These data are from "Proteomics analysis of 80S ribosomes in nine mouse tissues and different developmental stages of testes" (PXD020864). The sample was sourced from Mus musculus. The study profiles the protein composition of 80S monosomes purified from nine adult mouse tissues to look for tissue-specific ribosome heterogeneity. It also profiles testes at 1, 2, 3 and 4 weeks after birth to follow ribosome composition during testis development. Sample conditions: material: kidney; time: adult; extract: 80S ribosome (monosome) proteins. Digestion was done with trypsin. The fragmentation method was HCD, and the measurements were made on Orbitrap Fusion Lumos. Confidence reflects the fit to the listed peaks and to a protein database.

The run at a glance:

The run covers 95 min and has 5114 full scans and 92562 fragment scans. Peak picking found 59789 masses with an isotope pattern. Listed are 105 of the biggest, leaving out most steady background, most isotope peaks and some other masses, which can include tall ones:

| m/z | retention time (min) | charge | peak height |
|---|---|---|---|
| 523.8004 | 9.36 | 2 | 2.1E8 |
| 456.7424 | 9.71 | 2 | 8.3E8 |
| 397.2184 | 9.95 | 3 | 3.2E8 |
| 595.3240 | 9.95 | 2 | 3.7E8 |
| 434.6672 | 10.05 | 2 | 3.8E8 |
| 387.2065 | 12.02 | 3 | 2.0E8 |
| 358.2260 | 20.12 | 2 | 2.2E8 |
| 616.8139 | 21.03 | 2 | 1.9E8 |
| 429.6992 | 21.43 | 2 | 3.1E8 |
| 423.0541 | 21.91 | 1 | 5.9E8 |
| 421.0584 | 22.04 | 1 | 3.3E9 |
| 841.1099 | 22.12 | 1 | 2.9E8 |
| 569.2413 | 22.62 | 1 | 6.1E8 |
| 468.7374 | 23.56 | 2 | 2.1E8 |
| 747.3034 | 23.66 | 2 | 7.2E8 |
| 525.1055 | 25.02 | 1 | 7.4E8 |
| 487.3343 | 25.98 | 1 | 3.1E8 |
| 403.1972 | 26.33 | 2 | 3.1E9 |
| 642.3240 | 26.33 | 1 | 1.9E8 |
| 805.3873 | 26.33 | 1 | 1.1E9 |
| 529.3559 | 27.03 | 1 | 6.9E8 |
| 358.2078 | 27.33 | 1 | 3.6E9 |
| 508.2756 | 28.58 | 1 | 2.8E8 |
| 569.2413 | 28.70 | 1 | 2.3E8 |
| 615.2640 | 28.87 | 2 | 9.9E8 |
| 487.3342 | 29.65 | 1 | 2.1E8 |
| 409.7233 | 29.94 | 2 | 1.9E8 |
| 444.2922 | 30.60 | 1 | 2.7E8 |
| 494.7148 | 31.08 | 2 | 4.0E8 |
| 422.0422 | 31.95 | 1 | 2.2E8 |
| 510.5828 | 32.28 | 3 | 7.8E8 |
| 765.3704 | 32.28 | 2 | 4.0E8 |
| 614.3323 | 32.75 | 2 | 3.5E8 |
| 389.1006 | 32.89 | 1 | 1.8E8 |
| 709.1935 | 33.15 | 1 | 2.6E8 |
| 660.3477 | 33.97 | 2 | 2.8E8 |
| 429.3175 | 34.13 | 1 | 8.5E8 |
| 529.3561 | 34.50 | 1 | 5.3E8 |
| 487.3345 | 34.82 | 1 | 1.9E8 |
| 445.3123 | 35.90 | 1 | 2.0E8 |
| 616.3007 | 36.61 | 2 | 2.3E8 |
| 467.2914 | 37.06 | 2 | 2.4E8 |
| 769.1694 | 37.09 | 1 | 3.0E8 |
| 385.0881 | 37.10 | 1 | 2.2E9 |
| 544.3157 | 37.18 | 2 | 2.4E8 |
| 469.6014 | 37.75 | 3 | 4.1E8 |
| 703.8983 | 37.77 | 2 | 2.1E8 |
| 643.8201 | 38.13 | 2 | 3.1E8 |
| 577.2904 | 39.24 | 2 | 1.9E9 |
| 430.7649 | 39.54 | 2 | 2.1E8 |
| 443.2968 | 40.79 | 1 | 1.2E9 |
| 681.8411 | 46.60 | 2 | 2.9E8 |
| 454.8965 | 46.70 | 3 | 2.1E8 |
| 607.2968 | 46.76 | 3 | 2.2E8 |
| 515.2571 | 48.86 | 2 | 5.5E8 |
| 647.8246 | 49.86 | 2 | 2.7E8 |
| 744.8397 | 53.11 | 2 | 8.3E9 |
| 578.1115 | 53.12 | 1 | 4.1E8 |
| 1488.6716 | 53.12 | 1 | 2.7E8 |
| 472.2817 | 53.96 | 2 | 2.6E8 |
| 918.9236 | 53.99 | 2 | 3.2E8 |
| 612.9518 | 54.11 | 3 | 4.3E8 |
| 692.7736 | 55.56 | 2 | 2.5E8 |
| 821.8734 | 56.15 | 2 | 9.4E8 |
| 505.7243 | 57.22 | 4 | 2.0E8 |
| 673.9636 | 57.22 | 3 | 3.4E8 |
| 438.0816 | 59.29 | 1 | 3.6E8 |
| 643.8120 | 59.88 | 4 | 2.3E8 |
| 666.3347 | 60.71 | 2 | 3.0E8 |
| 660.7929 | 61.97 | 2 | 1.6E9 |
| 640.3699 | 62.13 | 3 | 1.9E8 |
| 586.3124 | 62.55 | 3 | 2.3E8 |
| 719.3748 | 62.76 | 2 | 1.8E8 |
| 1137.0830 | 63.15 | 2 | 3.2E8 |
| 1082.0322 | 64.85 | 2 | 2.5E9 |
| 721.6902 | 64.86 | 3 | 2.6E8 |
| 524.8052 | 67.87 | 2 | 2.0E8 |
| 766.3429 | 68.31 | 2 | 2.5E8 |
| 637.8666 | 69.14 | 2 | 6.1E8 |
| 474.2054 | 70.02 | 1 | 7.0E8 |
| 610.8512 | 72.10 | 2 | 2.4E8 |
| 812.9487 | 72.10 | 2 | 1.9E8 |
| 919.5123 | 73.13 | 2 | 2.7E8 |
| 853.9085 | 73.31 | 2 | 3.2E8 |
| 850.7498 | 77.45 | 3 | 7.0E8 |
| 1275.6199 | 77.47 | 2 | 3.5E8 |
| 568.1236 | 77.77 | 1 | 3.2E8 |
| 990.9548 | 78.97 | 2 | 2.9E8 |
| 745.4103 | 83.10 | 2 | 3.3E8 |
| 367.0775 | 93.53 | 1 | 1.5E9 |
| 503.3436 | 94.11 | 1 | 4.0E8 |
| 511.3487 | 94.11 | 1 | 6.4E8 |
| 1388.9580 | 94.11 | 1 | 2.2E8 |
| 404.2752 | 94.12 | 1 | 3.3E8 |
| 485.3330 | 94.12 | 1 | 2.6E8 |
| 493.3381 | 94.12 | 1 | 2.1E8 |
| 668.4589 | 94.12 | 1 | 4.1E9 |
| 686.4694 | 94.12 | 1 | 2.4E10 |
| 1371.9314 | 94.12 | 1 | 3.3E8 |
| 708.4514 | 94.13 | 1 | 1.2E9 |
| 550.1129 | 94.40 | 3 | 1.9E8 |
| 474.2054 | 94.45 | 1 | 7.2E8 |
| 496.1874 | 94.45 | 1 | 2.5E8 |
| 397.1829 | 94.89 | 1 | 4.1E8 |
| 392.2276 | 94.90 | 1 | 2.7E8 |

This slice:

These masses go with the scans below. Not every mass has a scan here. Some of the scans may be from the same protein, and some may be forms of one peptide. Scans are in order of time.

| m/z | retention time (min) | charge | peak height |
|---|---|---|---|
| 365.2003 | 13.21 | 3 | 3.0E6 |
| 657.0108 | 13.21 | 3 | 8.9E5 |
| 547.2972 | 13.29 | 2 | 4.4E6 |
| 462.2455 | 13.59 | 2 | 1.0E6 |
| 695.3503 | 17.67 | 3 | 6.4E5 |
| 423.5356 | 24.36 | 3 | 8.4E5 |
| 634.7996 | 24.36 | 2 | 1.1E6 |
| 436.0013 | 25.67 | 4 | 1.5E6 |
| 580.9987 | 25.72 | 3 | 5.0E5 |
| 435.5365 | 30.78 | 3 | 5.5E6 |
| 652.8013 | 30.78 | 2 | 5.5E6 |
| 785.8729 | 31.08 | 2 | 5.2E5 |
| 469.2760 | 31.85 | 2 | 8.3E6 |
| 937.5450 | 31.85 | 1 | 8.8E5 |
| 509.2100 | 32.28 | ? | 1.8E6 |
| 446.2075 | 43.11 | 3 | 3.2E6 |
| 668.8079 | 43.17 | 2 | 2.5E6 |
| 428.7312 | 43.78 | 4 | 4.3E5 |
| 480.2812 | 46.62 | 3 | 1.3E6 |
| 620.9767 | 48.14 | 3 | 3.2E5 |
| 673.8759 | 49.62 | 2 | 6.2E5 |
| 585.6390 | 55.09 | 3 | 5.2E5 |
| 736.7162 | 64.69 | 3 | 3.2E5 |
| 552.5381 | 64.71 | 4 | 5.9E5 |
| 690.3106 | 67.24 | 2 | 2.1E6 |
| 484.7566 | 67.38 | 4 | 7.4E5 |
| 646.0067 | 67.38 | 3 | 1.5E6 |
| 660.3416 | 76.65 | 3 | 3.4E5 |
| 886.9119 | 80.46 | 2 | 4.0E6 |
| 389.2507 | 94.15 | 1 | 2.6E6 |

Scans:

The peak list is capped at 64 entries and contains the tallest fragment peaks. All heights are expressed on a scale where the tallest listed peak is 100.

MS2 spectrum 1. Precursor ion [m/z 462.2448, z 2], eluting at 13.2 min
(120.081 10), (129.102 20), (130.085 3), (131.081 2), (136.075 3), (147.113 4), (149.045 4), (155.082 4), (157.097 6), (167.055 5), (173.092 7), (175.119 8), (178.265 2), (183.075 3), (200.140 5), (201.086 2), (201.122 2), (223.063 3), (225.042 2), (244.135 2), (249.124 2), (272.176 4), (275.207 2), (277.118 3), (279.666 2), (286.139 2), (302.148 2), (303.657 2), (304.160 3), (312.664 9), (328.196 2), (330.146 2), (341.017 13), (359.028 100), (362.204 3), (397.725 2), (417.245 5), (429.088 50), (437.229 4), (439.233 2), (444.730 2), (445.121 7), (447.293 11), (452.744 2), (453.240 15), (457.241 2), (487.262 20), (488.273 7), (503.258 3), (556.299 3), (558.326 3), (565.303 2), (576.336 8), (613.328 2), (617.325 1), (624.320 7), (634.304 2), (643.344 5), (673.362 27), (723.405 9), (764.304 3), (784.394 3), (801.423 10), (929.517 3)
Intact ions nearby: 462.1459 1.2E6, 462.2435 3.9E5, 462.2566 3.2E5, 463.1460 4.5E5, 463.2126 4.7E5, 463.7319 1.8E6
Peak identities: 120.081 imm(F); 129.102 y1-H2O; 130.085 y1-NH3; 147.113 y1; 173.092 a2; 183.075 b2-H2O; 201.086 b2; 275.207 y2; 279.666 y5-H2O^2; 330.146 b3-H2O; 362.204 y6^2; 397.725 y7^2; 447.293 y4; 453.240 parent-H2O^2; 558.326 y5-H2O; 576.336 y5; 723.405 y6
Assignment: EAFETAKK
Est. probability: 0.95

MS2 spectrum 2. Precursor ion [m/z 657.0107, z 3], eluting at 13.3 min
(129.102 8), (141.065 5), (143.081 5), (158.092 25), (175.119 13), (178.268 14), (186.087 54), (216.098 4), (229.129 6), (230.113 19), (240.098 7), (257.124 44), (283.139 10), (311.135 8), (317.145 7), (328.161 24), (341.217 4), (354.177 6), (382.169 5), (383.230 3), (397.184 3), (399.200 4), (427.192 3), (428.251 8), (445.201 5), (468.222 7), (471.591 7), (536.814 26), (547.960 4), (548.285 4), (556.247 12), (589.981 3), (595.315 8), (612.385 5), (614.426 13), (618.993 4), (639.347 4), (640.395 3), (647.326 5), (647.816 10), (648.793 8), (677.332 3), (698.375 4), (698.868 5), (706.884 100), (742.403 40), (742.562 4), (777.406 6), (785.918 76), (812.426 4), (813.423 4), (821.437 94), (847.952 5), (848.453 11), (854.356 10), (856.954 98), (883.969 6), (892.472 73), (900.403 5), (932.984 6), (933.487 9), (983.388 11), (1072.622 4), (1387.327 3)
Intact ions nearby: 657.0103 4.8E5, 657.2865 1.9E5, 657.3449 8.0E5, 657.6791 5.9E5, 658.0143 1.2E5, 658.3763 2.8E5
Peak identities: 143.081 internal AA; 158.092 a2; 175.119 y1; 186.087 b2; 229.129 a3; 230.113 internal AAS; 240.098 b3-NH3; 257.124 b3; 311.135 b4-NH3; 328.161 b4; 382.169 b5-NH3; 399.200 b5; 468.222 b6-H2O; 536.814 y10^2; 595.315 y19^3; 618.993 y20^3; 698.375 y14-NH3^2; 706.884 y14^2; 742.403 y15^2; 777.406 y16-NH3^2; 785.918 y16^2; 812.426 y17-H2O^2; 821.437 y17^2; 847.952 y18-H2O^2; 856.954 y18^2; 883.969 y19-NH3^2; 892.472 y19^2; 1072.622 y10
Assignment: NAAAASAPGADKVAPGTSTRR
Est. probability: 0.90

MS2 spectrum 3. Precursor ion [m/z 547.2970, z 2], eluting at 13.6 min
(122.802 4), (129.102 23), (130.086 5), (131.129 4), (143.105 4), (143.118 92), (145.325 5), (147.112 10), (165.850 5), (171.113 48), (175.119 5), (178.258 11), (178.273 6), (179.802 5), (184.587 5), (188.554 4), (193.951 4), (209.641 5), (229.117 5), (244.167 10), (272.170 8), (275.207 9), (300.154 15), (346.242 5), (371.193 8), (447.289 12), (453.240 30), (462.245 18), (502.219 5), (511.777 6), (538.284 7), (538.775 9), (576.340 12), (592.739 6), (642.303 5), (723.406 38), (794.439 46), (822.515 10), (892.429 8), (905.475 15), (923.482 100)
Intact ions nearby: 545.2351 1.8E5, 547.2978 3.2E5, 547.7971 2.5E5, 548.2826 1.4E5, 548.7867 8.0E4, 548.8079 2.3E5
Compared with scan 1, this peptide measures about 170.10 Da heavier. The peaks in common include scan 1's y1, y2, y4, y5 and y6. Shifted by that mass: that scan's b2 to 371.193 (b4 here).
Peak identities: 129.102 y1-H2O; 130.086 y1-NH3; 143.118 a2; 147.112 y1; 171.113 b2; 229.117 internal VE; 275.207 y2; 300.154 b3; 346.242 y3; 371.193 b4; 447.289 y4; 453.240 y8-H2O^2; 462.245 y8^2; 511.777 y9^2; 538.284 parent-H2O^2; 538.775 parent-NH3^2; 576.340 y5; 723.406 y6; 794.439 y7; 905.475 y8-H2O; 923.482 y8
Assignment: AVEAFETAKK
Est. probability: 0.99

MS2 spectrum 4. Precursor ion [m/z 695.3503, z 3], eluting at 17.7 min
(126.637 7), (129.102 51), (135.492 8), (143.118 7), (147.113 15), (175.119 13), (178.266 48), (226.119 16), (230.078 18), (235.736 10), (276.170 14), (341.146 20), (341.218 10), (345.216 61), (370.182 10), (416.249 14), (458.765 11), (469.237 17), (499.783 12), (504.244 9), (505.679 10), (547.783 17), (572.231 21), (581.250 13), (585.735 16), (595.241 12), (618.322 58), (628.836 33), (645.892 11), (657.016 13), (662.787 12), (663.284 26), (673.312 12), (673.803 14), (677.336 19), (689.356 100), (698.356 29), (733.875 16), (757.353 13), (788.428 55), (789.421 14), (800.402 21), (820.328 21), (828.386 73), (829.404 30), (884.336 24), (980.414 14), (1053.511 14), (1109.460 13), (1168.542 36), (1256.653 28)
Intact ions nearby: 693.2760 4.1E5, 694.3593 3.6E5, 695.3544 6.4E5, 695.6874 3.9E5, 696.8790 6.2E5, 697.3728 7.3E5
Peak identities: 175.119 y1; 226.119 internal APG; 276.170 y2; 341.146 internal PGAD; 370.182 b8-H2O^2; 458.765 y9^2; 504.244 y5-NH3; 618.322 y6; 628.836 y13^2; 657.016 y21^3; 689.356 y7; 698.356 b15^2; 733.875 b16^2; 757.353 b8; 788.428 y8; 800.402 a9; 828.386 b9; 1053.511 b12; 1168.542 b13; 1256.653 y13
Assignment: DRNAAAASAPGADKVAPGTSTR
Est. probability: 0.90

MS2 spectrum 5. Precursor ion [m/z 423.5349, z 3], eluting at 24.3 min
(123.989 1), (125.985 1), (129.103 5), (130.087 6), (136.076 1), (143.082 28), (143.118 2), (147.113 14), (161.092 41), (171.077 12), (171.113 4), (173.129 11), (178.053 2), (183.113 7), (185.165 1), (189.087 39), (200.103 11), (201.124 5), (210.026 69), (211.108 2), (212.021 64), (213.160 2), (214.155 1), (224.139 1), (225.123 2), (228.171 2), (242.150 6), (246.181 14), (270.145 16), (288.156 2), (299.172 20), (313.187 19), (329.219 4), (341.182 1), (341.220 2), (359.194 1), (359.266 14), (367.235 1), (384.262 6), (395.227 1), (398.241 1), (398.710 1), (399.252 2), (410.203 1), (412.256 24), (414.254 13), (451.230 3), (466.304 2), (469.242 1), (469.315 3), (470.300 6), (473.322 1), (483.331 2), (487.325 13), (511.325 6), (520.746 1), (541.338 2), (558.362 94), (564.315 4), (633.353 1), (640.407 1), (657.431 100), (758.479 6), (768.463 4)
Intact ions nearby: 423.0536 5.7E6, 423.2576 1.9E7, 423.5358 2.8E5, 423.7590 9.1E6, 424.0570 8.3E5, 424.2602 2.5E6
Peak identities: 136.076 imm(Y); 201.124 a2; 211.108 b2-H2O; 398.710 y6^2; 473.322 y4; 520.746 y8^2; 633.353 y5
Assignment: EVDEYC(+57.02)KIGR
Est. probability: 0.90
Apparently also in the isolation window: STVAQLVK (2+, m/z 423.26): 147.113 y1; 189.087 b2; 246.181 y2; 288.156 b3; 359.194 b4; 359.266 y3; 487.325 y4; 558.362 y5; 657.431 y6; 758.479 y7

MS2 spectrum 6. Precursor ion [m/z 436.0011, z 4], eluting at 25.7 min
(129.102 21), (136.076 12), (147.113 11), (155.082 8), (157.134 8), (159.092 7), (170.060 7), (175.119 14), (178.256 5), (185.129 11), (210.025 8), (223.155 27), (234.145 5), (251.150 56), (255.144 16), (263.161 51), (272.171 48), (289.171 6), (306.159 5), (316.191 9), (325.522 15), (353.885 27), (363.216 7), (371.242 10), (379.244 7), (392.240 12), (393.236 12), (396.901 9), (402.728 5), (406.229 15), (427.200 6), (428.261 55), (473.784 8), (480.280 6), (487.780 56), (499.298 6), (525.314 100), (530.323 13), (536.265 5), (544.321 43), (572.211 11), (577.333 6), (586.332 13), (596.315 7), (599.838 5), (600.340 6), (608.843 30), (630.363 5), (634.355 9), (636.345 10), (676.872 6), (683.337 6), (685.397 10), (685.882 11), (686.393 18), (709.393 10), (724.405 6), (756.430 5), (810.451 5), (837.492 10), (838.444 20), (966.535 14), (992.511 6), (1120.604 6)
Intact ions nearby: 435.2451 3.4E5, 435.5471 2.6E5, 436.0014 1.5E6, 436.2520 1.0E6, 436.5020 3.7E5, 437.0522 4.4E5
Peak identities: 155.082 internal PG; 157.134 internal AI-CO; 175.119 y1; 185.129 internal AI; 223.155 a2; 251.150 b2; 255.144 y2-NH3; 263.161 y5^2; 272.171 y2; 325.522 b9^3; 363.216 b10^3; 371.242 y3; 379.244 b3; 402.728 b7^2; 406.229 b11^3; 428.261 y4; 487.780 b9^2; 525.314 y5; 544.321 b10^2; 596.315 internal PGDRVA; 599.838 b11-H2O^2; 600.340 b11-H2O^2 M+1; 608.843 b11^2; 636.345 y6-H2O; 676.872 b13-H2O^2; 685.882 b13^2
Assignment: HLKPGDRVAIEPGVPR
Est. probability: 0.99

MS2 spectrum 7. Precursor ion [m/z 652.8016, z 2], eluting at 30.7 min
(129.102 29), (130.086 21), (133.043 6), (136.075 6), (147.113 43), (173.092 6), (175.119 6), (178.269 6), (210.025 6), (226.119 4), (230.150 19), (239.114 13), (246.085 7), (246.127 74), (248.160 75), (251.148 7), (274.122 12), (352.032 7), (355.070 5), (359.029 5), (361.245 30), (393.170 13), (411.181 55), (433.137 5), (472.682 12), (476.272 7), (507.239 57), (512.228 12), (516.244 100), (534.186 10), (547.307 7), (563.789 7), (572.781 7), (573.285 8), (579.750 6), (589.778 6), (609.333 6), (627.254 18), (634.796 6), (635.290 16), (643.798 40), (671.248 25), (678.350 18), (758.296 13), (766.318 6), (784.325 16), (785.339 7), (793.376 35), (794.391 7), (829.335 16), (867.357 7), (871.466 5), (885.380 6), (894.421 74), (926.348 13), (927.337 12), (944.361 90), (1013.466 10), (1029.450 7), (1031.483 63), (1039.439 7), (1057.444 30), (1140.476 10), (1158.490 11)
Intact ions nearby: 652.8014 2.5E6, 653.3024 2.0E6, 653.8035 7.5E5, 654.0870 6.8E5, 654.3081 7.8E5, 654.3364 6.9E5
Peak identities: 129.102 y1-H2O; 130.086 y1-NH3; 133.043 a1; 147.113 y1; 230.150 y2-H2O; 239.114 internal HT; 246.127 a2; 248.160 y2; 251.148 internal LH; 274.122 b2; 361.245 y3; 393.170 b3-H2O; 411.181 b3; 433.137 internal DMAD; 472.682 b8^2; 476.272 y4; 507.239 y9-H2O^2; 512.228 b4; 516.244 y9^2; 547.307 y5; 579.750 b10^2; 627.254 b5; 643.798 parent-H2O^2; 678.350 y6; 758.296 b6; 793.376 y7; 829.335 b7; 894.421 y8; 926.348 b8-H2O; 944.361 b8; 1013.466 y9-H2O; 1029.450 a9; 1031.483 y9; 1039.439 b9-H2O; 1057.444 b9; 1140.476 b10-H2O; 1158.490 b10
Assignment: C(+57.02)LHTDMADITK
Est. probability: 0.99

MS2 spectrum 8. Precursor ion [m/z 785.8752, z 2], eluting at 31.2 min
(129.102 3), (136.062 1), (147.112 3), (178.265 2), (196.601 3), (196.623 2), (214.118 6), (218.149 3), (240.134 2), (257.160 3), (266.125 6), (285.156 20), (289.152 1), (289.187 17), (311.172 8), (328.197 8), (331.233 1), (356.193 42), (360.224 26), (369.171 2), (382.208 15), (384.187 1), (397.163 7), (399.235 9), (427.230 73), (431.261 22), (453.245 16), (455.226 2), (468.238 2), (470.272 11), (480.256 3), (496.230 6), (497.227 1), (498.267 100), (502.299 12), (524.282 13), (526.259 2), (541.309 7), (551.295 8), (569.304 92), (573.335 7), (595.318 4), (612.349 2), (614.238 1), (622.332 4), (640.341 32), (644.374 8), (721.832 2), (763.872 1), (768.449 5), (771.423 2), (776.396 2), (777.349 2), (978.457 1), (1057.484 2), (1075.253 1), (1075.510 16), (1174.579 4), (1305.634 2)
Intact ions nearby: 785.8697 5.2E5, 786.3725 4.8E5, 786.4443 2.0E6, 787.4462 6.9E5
Peak identities: 129.102 y1-H2O; 147.112 y1; 266.125 b3; 331.233 y3; 369.171 a4; 397.163 b4; 468.238 a5; 496.230 b5; 721.832 y13^2; 776.396 y7; 777.349 parent-NH3^2; 978.457 y9; 1057.484 y10-H2O; 1075.510 y10; 1174.579 y11; 1305.634 y12
Assignment: AGHMVPSDQGEMALK
Est. probability: 0.90

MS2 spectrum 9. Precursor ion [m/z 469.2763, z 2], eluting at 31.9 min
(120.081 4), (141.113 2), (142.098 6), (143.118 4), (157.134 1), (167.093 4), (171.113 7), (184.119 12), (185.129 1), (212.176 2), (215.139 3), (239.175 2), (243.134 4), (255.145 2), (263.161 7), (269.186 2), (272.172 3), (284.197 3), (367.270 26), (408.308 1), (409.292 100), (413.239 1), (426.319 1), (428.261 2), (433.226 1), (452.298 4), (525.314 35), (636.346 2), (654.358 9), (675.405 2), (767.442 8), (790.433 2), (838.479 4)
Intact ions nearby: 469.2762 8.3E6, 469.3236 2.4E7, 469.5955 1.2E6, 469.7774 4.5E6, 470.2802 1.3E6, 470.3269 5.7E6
Relative to scan 6, this peptide measures about 803.44 Da lighter. Recurring here: that scan's y2, y4, y5 and y5^2.
Peak identities: 143.118 a2; 171.113 b2; 255.145 y2-NH3; 263.161 y5^2; 272.172 y2; 284.197 b3; 413.239 b4; 428.261 y4; 525.314 y5; 636.346 y6-H2O; 654.358 y6; 767.442 y7; 838.479 y8
Assignment: VAIEPGVPR
Est. probability: 0.99

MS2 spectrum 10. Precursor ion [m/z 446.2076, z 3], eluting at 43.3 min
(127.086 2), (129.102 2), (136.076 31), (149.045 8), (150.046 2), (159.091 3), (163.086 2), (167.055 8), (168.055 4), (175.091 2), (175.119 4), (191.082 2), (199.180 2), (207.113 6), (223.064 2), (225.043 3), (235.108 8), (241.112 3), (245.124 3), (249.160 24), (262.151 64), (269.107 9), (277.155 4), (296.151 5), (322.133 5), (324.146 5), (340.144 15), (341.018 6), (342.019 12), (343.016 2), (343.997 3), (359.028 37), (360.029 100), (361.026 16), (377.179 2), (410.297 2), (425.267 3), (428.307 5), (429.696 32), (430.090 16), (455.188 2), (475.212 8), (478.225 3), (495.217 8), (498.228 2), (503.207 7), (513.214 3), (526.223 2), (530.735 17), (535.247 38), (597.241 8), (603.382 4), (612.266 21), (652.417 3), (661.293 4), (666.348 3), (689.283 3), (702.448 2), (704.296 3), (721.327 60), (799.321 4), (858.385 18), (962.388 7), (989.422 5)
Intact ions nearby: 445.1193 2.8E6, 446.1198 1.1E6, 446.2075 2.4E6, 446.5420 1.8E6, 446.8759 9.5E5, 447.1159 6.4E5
Peak identities: 136.076 imm(Y); 159.091 imm(W); 175.119 y1; 207.113 internal YA-CO; 235.108 internal YA; 241.112 internal MH-CO; 245.124 y2-NH3; 249.160 a2; 262.151 y2; 269.107 internal MH; 277.155 b2; 296.151 internal HW-CO; 324.146 internal HW; 340.144 internal AMH; 377.179 y3; 429.696 y7^2; 455.188 internal MHW; 478.225 y4; 495.217 y8^2; 503.207 internal YAMH; 526.223 internal AMHW; 530.735 y9^2; 535.247 y5; 612.266 y10^2; 704.296 y6-NH3; 721.327 y6; 858.385 y7; 989.422 y8
Assignment: IYAMHWGTDSR
Est. probability: 0.99

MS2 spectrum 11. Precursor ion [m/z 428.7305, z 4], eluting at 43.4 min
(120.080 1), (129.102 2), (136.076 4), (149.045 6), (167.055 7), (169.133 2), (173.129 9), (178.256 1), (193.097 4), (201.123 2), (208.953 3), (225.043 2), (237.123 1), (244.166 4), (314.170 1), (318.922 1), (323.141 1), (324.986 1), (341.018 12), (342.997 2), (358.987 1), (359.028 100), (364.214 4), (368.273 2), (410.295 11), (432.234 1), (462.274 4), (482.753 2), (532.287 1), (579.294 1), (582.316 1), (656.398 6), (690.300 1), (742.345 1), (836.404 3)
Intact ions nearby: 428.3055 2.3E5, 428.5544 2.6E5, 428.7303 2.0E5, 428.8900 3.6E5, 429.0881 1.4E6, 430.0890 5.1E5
Peak identities: 120.080 imm(F); 136.076 imm(Y); 364.214 y6^2; 462.274 y8^2; 690.300 b6
Assignment: GGHFYQVPVPLADRR
Est. probability: 0.60

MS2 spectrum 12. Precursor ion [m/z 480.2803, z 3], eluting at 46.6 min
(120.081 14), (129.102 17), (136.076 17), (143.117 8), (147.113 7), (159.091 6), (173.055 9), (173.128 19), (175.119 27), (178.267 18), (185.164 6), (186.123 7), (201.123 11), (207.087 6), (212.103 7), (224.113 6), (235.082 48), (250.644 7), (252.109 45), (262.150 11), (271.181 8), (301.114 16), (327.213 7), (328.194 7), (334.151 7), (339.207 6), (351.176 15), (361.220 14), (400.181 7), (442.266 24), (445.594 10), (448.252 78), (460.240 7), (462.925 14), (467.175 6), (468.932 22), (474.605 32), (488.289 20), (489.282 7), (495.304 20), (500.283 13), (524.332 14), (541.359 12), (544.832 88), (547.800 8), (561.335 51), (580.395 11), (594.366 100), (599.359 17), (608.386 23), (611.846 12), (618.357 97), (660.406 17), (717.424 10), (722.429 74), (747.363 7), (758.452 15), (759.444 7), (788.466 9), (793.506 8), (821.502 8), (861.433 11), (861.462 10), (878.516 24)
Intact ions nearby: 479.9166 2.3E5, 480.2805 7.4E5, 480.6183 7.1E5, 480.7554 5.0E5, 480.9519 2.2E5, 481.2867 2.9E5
Peak identities: 120.081 imm(F); 175.119 y1; 224.113 a2; 235.082 b2-NH3; 252.109 b2; 271.181 y4^2; 334.151 b3-NH3; 351.176 b3; 442.266 y11^3; 474.605 parent-NH3^3; 488.289 y8^2; 524.332 y4-NH3; 541.359 y4; 544.832 y9^2; 594.366 y10^2
Assignment: NHVLSLSFPIRR
Est. probability: 0.90

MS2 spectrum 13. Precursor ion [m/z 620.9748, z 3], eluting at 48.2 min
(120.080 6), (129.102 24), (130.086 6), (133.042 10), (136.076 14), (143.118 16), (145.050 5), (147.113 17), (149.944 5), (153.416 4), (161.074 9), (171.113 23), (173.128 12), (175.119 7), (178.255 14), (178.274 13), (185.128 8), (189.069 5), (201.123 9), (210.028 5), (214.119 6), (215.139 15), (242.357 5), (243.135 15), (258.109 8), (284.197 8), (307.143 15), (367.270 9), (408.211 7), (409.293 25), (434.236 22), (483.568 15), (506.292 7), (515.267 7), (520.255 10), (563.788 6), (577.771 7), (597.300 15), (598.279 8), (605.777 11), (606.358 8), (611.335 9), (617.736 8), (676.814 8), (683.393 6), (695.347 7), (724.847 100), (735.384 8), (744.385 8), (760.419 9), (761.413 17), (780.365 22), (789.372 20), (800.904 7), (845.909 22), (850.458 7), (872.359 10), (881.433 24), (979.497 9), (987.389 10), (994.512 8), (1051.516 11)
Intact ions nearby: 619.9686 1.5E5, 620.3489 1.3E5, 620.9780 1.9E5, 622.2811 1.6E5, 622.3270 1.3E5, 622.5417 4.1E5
Against scan 9, this peptide measures about 923.36 Da heavier. Recurring here: scan 9's b2 and b3. Shifted by that mass, divided by the ion's charge: scan 9's y5^2 to 724.847 (y12^2 here).
Peak identities: 129.102 y1-H2O; 130.086 y1-NH3; 133.042 imm(C(cam)); 136.076 imm(Y); 143.118 a2; 147.113 y1; 171.113 b2; 284.197 b3; 307.143 y2; 597.300 internal PREVD; 598.279 y9^2; 724.847 y12^2; 780.365 y13-H2O^2; 789.372 y13^2; 845.909 y14^2; 881.433 y15^2
Assignment: VAIEPGVPREVDEYC(+57.02)K
Est. probability: 0.90

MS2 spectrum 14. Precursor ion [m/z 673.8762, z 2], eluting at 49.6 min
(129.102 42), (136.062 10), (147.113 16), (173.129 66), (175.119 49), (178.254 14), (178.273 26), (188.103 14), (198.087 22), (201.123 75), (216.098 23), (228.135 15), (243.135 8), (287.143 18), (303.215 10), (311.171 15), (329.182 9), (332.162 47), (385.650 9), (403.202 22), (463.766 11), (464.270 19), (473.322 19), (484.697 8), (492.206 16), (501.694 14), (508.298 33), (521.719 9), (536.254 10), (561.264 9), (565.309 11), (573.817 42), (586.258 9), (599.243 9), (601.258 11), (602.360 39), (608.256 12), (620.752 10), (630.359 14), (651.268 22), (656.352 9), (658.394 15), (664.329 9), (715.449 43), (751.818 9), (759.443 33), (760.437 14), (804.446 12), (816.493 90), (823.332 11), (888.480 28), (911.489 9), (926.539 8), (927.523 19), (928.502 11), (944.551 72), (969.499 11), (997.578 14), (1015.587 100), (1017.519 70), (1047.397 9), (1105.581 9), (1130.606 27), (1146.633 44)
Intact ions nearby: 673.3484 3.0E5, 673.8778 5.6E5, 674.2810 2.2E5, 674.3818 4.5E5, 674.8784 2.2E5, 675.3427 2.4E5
Peak identities: 173.129 a2; 175.119 y1; 201.123 b2; 243.135 internal LE; 303.215 y2; 332.162 b3; 403.202 b4; 463.766 y8-H2O^2; 464.270 y8-NH3^2; 473.322 y4; 508.298 y9^2; 565.309 y10-NH3^2; 573.817 y10^2; 602.360 y5; 630.359 y11^2; 715.449 y6; 816.493 y7; 926.539 y8-H2O; 927.523 y8-NH3; 944.551 y8; 997.578 y9-H2O; 1015.587 y9; 1146.633 y10
Assignment: SLMAQTLEAVKR
Est. probability: 0.99

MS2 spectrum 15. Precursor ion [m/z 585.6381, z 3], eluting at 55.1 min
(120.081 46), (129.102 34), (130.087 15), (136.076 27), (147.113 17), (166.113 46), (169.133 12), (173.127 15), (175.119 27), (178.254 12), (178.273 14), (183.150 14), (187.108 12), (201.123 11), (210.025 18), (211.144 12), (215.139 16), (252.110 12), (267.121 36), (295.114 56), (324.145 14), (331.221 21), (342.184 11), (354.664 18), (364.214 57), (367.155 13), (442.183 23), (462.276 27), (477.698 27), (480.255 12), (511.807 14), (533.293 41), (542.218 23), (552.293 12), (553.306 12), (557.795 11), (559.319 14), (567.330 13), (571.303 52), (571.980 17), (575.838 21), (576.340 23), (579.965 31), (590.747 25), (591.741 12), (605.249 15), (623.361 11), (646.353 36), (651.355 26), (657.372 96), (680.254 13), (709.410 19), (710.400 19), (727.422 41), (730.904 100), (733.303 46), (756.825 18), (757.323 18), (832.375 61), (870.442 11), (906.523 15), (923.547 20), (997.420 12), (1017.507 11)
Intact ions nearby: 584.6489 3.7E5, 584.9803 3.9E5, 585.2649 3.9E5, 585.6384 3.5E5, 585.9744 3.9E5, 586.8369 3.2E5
Peak identities: 120.081 imm(F); 136.076 imm(Y); 166.113 y2^2; 175.119 y1; 183.150 internal PL-CO; 211.144 internal PL; 267.121 a3; 295.114 b3; 331.221 y2; 364.214 y6^2; 367.155 b6^2; 442.183 b4; 462.276 y8^2; 511.807 y9^2; 533.293 y13^3; 553.306 internal PLADR; 567.330 y10-NH3^2; 575.838 y10^2; 576.340 y10^2 M+1; 579.965 parent-NH3^3; 605.249 b5; 657.372 y11^2; 709.410 y6-H2O; 710.400 y6-NH3; 727.422 y6; 730.904 y12^2; 733.303 b6; 832.375 b7; 906.523 y8-NH3; 923.547 y8
Assignment: (+43.01)-GGHFYQVPVPLADRR
Est. probability: 0.80

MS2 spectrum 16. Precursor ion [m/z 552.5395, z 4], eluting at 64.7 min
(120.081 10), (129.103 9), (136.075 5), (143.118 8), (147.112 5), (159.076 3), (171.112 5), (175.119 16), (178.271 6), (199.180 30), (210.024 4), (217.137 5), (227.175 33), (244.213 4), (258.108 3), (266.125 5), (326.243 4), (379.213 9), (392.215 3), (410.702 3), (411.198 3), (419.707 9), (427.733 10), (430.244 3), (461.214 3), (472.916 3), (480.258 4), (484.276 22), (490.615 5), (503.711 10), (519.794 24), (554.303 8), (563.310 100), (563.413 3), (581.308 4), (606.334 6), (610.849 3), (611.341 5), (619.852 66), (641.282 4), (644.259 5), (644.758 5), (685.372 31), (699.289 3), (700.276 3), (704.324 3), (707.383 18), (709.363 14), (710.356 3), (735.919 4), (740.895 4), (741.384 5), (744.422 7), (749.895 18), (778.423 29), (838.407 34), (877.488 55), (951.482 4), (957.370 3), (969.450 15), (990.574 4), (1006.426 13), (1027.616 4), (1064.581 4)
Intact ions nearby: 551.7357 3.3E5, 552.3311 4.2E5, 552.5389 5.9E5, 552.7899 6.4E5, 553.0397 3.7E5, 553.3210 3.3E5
Peak identities: 159.076 internal SA; 175.119 y1; 258.108 internal QE; 266.125 b3; 379.213 b4; 392.215 y6^2; 410.702 b8-H2O^2; 411.198 b8-NH3^2; 419.707 b8^2; 427.733 y7^2; 480.258 b5; 484.276 y8^2; 519.794 y9^2; 554.303 y10-H2O^2; 563.310 y10^2; 581.308 b6; 610.849 y11-H2O^2; 611.341 y11-NH3^2; 619.852 y11^2; 685.372 y12^2; 709.363 b7; 740.895 y13-H2O^2; 741.384 y13-NH3^2; 749.895 y13^2; 838.407 b8; 969.450 b9
Assignment: GAHLTTQEMLSALASHIRDR
Est. probability: 0.99
Apparently also in the isolation window: ILVATNLFGR (2+, m/z 552.33): 227.175 b2; 326.243 b3; 606.334 y5; 707.383 y6; 778.423 y7; 877.488 y8; 990.574 y9

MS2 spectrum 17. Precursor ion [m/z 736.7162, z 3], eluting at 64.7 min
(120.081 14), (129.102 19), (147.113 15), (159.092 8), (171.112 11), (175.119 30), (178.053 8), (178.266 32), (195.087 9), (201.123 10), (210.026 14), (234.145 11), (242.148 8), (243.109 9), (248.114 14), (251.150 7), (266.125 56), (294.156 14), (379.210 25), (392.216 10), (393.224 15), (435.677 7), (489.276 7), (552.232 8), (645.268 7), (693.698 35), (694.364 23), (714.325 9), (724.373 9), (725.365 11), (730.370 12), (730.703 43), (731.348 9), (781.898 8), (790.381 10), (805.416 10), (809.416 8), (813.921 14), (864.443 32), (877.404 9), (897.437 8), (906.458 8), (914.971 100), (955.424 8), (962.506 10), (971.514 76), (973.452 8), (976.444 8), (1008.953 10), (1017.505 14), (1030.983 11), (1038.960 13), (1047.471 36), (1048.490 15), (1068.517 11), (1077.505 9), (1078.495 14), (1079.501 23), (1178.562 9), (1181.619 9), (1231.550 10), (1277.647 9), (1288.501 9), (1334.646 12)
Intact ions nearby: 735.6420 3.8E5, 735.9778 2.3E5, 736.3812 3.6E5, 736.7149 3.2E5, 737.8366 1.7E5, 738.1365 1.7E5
Peak identities: 175.119 y1; 201.123 internal LS; 248.114 b3-H2O; 251.150 internal HL; 266.125 b3; 379.210 b4; 392.216 y6^2; 693.698 y18^3; 730.703 parent-NH3^3; 805.416 y14-NH3^2; 813.921 y14^2; 864.443 y15^2; 906.458 y16-NH3^2; 914.971 y16^2; 962.506 y17-H2O^2; 971.514 y17^2
Assignment: GAHLTTQEMLSALASHIRDR as its M+1 isotope
Est. probability: 0.90

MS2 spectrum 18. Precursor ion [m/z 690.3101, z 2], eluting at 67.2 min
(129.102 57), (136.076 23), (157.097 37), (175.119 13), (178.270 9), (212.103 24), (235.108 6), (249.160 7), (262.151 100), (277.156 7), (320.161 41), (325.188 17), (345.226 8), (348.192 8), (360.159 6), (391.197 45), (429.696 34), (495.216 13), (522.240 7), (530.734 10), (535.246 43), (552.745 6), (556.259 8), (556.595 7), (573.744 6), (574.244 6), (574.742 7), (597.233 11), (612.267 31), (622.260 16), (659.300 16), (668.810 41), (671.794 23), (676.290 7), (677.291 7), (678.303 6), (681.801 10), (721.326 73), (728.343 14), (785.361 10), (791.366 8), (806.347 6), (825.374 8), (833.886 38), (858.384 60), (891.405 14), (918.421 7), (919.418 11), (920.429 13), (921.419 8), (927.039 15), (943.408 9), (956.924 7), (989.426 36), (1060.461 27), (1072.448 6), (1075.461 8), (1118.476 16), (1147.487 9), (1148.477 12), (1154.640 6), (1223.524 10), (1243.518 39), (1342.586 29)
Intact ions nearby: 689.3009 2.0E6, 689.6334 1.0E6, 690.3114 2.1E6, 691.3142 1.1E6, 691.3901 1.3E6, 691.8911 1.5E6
Compared with scan 10, the neutral mass is about 43.00 Da heavier. Recurring here: scan 10's y5, y6, y7, y7^2, y8, y8^2, y9^2 and y10^2. Moved by the same mass: scan 10's b2 to 320.161.
Peak identities: 129.102 a1; 136.076 imm(Y); 157.097 b1; 175.119 y1; 235.108 internal YA; 262.151 y2; 320.161 b2; 391.197 b3; 429.696 y7^2; 495.216 y8^2; 522.240 b4; 530.734 y9^2; 535.246 y5; 612.267 y10^2; 659.300 b5; 681.801 parent-NH3^2; 721.326 y6; 858.384 y7; 989.426 y8; 1060.461 y9; 1118.476 b9; 1223.524 y10
Assignment: (+43.01)-IYAMHWGTDSR
Est. probability: 0.90

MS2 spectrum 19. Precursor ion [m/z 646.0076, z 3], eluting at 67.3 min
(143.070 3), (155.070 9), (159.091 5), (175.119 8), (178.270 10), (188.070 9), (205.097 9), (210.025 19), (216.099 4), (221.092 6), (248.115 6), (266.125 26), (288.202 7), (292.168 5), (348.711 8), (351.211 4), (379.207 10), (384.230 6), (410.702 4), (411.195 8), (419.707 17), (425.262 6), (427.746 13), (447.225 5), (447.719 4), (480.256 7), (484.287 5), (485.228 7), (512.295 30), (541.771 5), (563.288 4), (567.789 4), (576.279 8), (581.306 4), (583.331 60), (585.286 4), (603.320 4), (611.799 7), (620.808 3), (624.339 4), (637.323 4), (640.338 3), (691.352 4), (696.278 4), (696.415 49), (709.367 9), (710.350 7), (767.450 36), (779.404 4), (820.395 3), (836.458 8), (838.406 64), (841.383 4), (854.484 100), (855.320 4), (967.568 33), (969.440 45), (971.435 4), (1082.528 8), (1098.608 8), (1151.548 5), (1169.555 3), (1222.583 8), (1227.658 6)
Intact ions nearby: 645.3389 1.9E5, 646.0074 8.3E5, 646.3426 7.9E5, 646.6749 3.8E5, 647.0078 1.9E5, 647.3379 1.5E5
Relative to scan 16, the neutral mass is about 271.13 Da lighter. The peaks in common include scan 16's b4, b5, b6, b7, b8, b8^2, b9 and y1. Shifted by that mass, divided by the ion's charge: that scan's y7^2 to 292.168 (y5^2 here), y8^2 to 348.711 (y6^2 here), y9^2 to 384.230 (y7^2 here), y10^2 to 427.746 (y8^2 here), y11^2 to 484.287 (y9^2 here).
Peak identities: 175.119 y1; 248.115 b3-H2O; 266.125 b3; 288.202 y2; 292.168 y5^2; 348.711 y6^2; 351.211 a4; 379.207 b4; 384.230 y7^2; 410.702 b8-H2O^2; 411.195 b8-NH3^2; 419.707 b8^2; 425.262 y3; 427.746 y8^2; 480.256 b5; 484.287 y9^2; 485.228 b9^2; 512.295 y4; 541.771 b10^2; 563.288 b6-H2O; 576.279 b11-H2O^2; 581.306 b6; 583.331 y5; 585.286 b11^2; 603.320 y16^3; 611.799 b12-H2O^2; 620.808 b12^2; 640.338 parent-NH3^3; 691.352 b7-H2O; 696.415 y6; 709.367 b7; 767.450 y7; 779.404 y14^2; 820.395 b8-H2O; 838.406 b8; 854.484 y8; 967.568 y9; 969.440 b9; 1082.528 b10; 1098.608 y10; 1151.548 b11-H2O; 1169.555 b11; 1222.583 b12-H2O; 1227.658 y11
Assignment: GAHLTTQEMLSALASHIR
Est. probability: 0.99

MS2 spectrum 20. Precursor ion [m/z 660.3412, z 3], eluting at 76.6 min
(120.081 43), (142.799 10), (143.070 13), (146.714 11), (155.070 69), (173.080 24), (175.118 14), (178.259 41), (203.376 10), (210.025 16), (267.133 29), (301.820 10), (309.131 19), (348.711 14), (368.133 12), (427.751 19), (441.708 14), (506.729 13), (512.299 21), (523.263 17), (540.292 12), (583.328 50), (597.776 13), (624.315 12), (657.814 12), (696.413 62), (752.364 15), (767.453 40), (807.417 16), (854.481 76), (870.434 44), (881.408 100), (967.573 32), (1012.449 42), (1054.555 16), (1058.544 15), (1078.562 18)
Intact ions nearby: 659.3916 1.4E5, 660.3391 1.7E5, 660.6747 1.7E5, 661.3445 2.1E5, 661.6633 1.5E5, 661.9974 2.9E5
Relative to scan 19, the neutral mass is about 43.00 Da heavier. The peaks in common include that scan's y4, y5, y6, y6^2, y7, y8, y8^2 and y9. Shifted by that mass: scan 19's b3 to 309.131, b5 to 523.263, b6 to 624.315, b7 to 752.364, b8 to 881.408.
Peak identities: 155.070 b3^2; 175.118 y1; 309.131 b3; 348.711 y6^2; 427.751 y8^2; 506.729 b9^2; 512.299 y4; 523.263 b5; 583.328 y5; 597.776 b11-H2O^2; 624.315 b6; 696.413 y6; 752.364 b7; 767.453 y7; 854.481 y8; 881.408 b8; 967.573 y9; 1012.449 b9
Assignment: (+43.01)-GAHLTTQEMLSALASHIR
Est. probability: 0.80

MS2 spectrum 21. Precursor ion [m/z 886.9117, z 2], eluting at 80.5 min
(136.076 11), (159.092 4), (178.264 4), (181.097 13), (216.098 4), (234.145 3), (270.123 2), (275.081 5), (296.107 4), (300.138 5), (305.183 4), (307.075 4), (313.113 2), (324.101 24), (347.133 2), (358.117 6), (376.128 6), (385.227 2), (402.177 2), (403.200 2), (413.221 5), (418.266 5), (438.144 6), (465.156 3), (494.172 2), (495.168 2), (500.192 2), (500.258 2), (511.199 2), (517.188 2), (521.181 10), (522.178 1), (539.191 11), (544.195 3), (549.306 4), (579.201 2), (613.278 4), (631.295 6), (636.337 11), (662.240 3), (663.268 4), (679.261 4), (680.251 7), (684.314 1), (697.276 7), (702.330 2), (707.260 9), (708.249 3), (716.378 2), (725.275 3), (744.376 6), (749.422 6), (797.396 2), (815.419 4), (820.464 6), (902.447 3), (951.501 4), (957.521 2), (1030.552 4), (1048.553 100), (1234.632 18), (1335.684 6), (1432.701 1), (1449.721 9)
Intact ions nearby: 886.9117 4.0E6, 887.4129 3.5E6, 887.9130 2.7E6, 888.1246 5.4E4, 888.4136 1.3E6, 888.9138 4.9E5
Peak identities: 136.076 imm(Y); 159.092 imm(W); 216.098 internal NT; 234.145 y2; 275.081 internal C(+57.02)N; 296.107 a2; 300.138 internal PMA; 305.183 y3; 324.101 b2; 358.117 internal C(+57.02)NT-H2O; 376.128 internal C(+57.02)NT; 402.177 internal NTW; 403.200 internal MAIS; 413.221 internal PMAI; 418.266 y4; 438.144 b3; 511.199 a4; 521.181 b4-H2O; 539.191 b4; 549.306 y5; 631.295 internal PMAISM; 636.337 y6; 697.276 a5; 707.260 b5-H2O; 708.249 b5-NH3; 725.275 b5; 749.422 y7; 820.464 y8; 951.501 y9; 1030.552 y10-H2O; 1048.553 y10; 1234.632 y11; 1335.684 y12; 1432.701 y13-NH3; 1449.721 y13
Assignment: YC(+57.02)NTWPMAISMLASK
Est. probability: 0.99

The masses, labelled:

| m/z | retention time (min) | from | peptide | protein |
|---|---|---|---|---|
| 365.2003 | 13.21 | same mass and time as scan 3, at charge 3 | AVEAFETAKK | Sord |
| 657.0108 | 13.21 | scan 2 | NAAAASAPGADKVAPGTSTRR | Mrpl53 |
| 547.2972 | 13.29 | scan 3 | AVEAFETAKK | Sord |
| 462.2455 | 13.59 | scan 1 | EAFETAKK | Sord |
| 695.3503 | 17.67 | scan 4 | DRNAAAASAPGADKVAPGTSTR | Mrpl53 |
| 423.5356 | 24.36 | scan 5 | EVDEYC(+57.02)KIGR | Sord |
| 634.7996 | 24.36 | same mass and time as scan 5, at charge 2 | EVDEYC(+57.02)KIGR | Sord |
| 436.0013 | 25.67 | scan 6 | HLKPGDRVAIEPGVPR | Sord |
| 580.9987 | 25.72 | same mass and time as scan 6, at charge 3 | HLKPGDRVAIEPGVPR | Sord |
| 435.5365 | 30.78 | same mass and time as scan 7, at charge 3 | C(+57.02)LHTDMADITK | Nat8 |
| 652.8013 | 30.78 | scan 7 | C(+57.02)LHTDMADITK | Nat8 |
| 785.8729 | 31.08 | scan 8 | AGHMVPSDQGEMALK | Scpep1 |
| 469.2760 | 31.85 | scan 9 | VAIEPGVPR | Sord |
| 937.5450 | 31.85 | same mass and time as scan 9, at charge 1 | VAIEPGVPR | Sord |
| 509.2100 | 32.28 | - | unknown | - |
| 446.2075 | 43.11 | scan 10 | IYAMHWGTDSR | Gnb2 (or a close relative) |
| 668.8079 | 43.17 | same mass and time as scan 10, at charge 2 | IYAMHWGTDSR | Gnb2 (or a close relative) |
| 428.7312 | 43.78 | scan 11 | GGHFYQVPVPLADRR (uncertain) | Mrps7, if the peptide is right |
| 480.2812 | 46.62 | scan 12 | NHVLSLSFPIRR | Glud1 |
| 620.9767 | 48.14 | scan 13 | VAIEPGVPREVDEYC(+57.02)K | Sord |
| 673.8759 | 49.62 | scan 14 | SLMAQTLEAVKR | Mrps7 |
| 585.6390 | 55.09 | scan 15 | (+43.01)-GGHFYQVPVPLADRR (uncertain) | Mrps7, if the peptide is right |
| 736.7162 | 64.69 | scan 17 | GAHLTTQEMLSALASHIRDR as its M+1 isotope | Mrpl53 |
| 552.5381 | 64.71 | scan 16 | GAHLTTQEMLSALASHIRDR | Mrpl53 |
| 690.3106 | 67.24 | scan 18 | (+43.01)-IYAMHWGTDSR | Gnb2 (or a close relative) |
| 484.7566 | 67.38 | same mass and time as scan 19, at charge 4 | GAHLTTQEMLSALASHIR | Mrpl53 |
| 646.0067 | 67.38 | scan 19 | GAHLTTQEMLSALASHIR | Mrpl53 |
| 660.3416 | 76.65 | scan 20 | (+43.01)-GAHLTTQEMLSALASHIR (uncertain) | Mrpl53, if the peptide is right |
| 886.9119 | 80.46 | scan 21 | YC(+57.02)NTWPMAISMLASK | Sord |
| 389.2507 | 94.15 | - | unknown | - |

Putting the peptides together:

- Scans 1, 3, 5, 6, 9, 13 and 21: 7 peptides of Sorbitol dehydrogenase (Sord, Q64442). These scans cover residues 85-110, 300-314 and 331-340 of its 357 residues.
- Scans 2, 4, 16, 17 and 19: 4 peptides of Large ribosomal subunit protein mL53 (Mrpl53, Q9D1H8). These scans cover residues 78-118 of its 118 residues. Scan 20 may belong here too.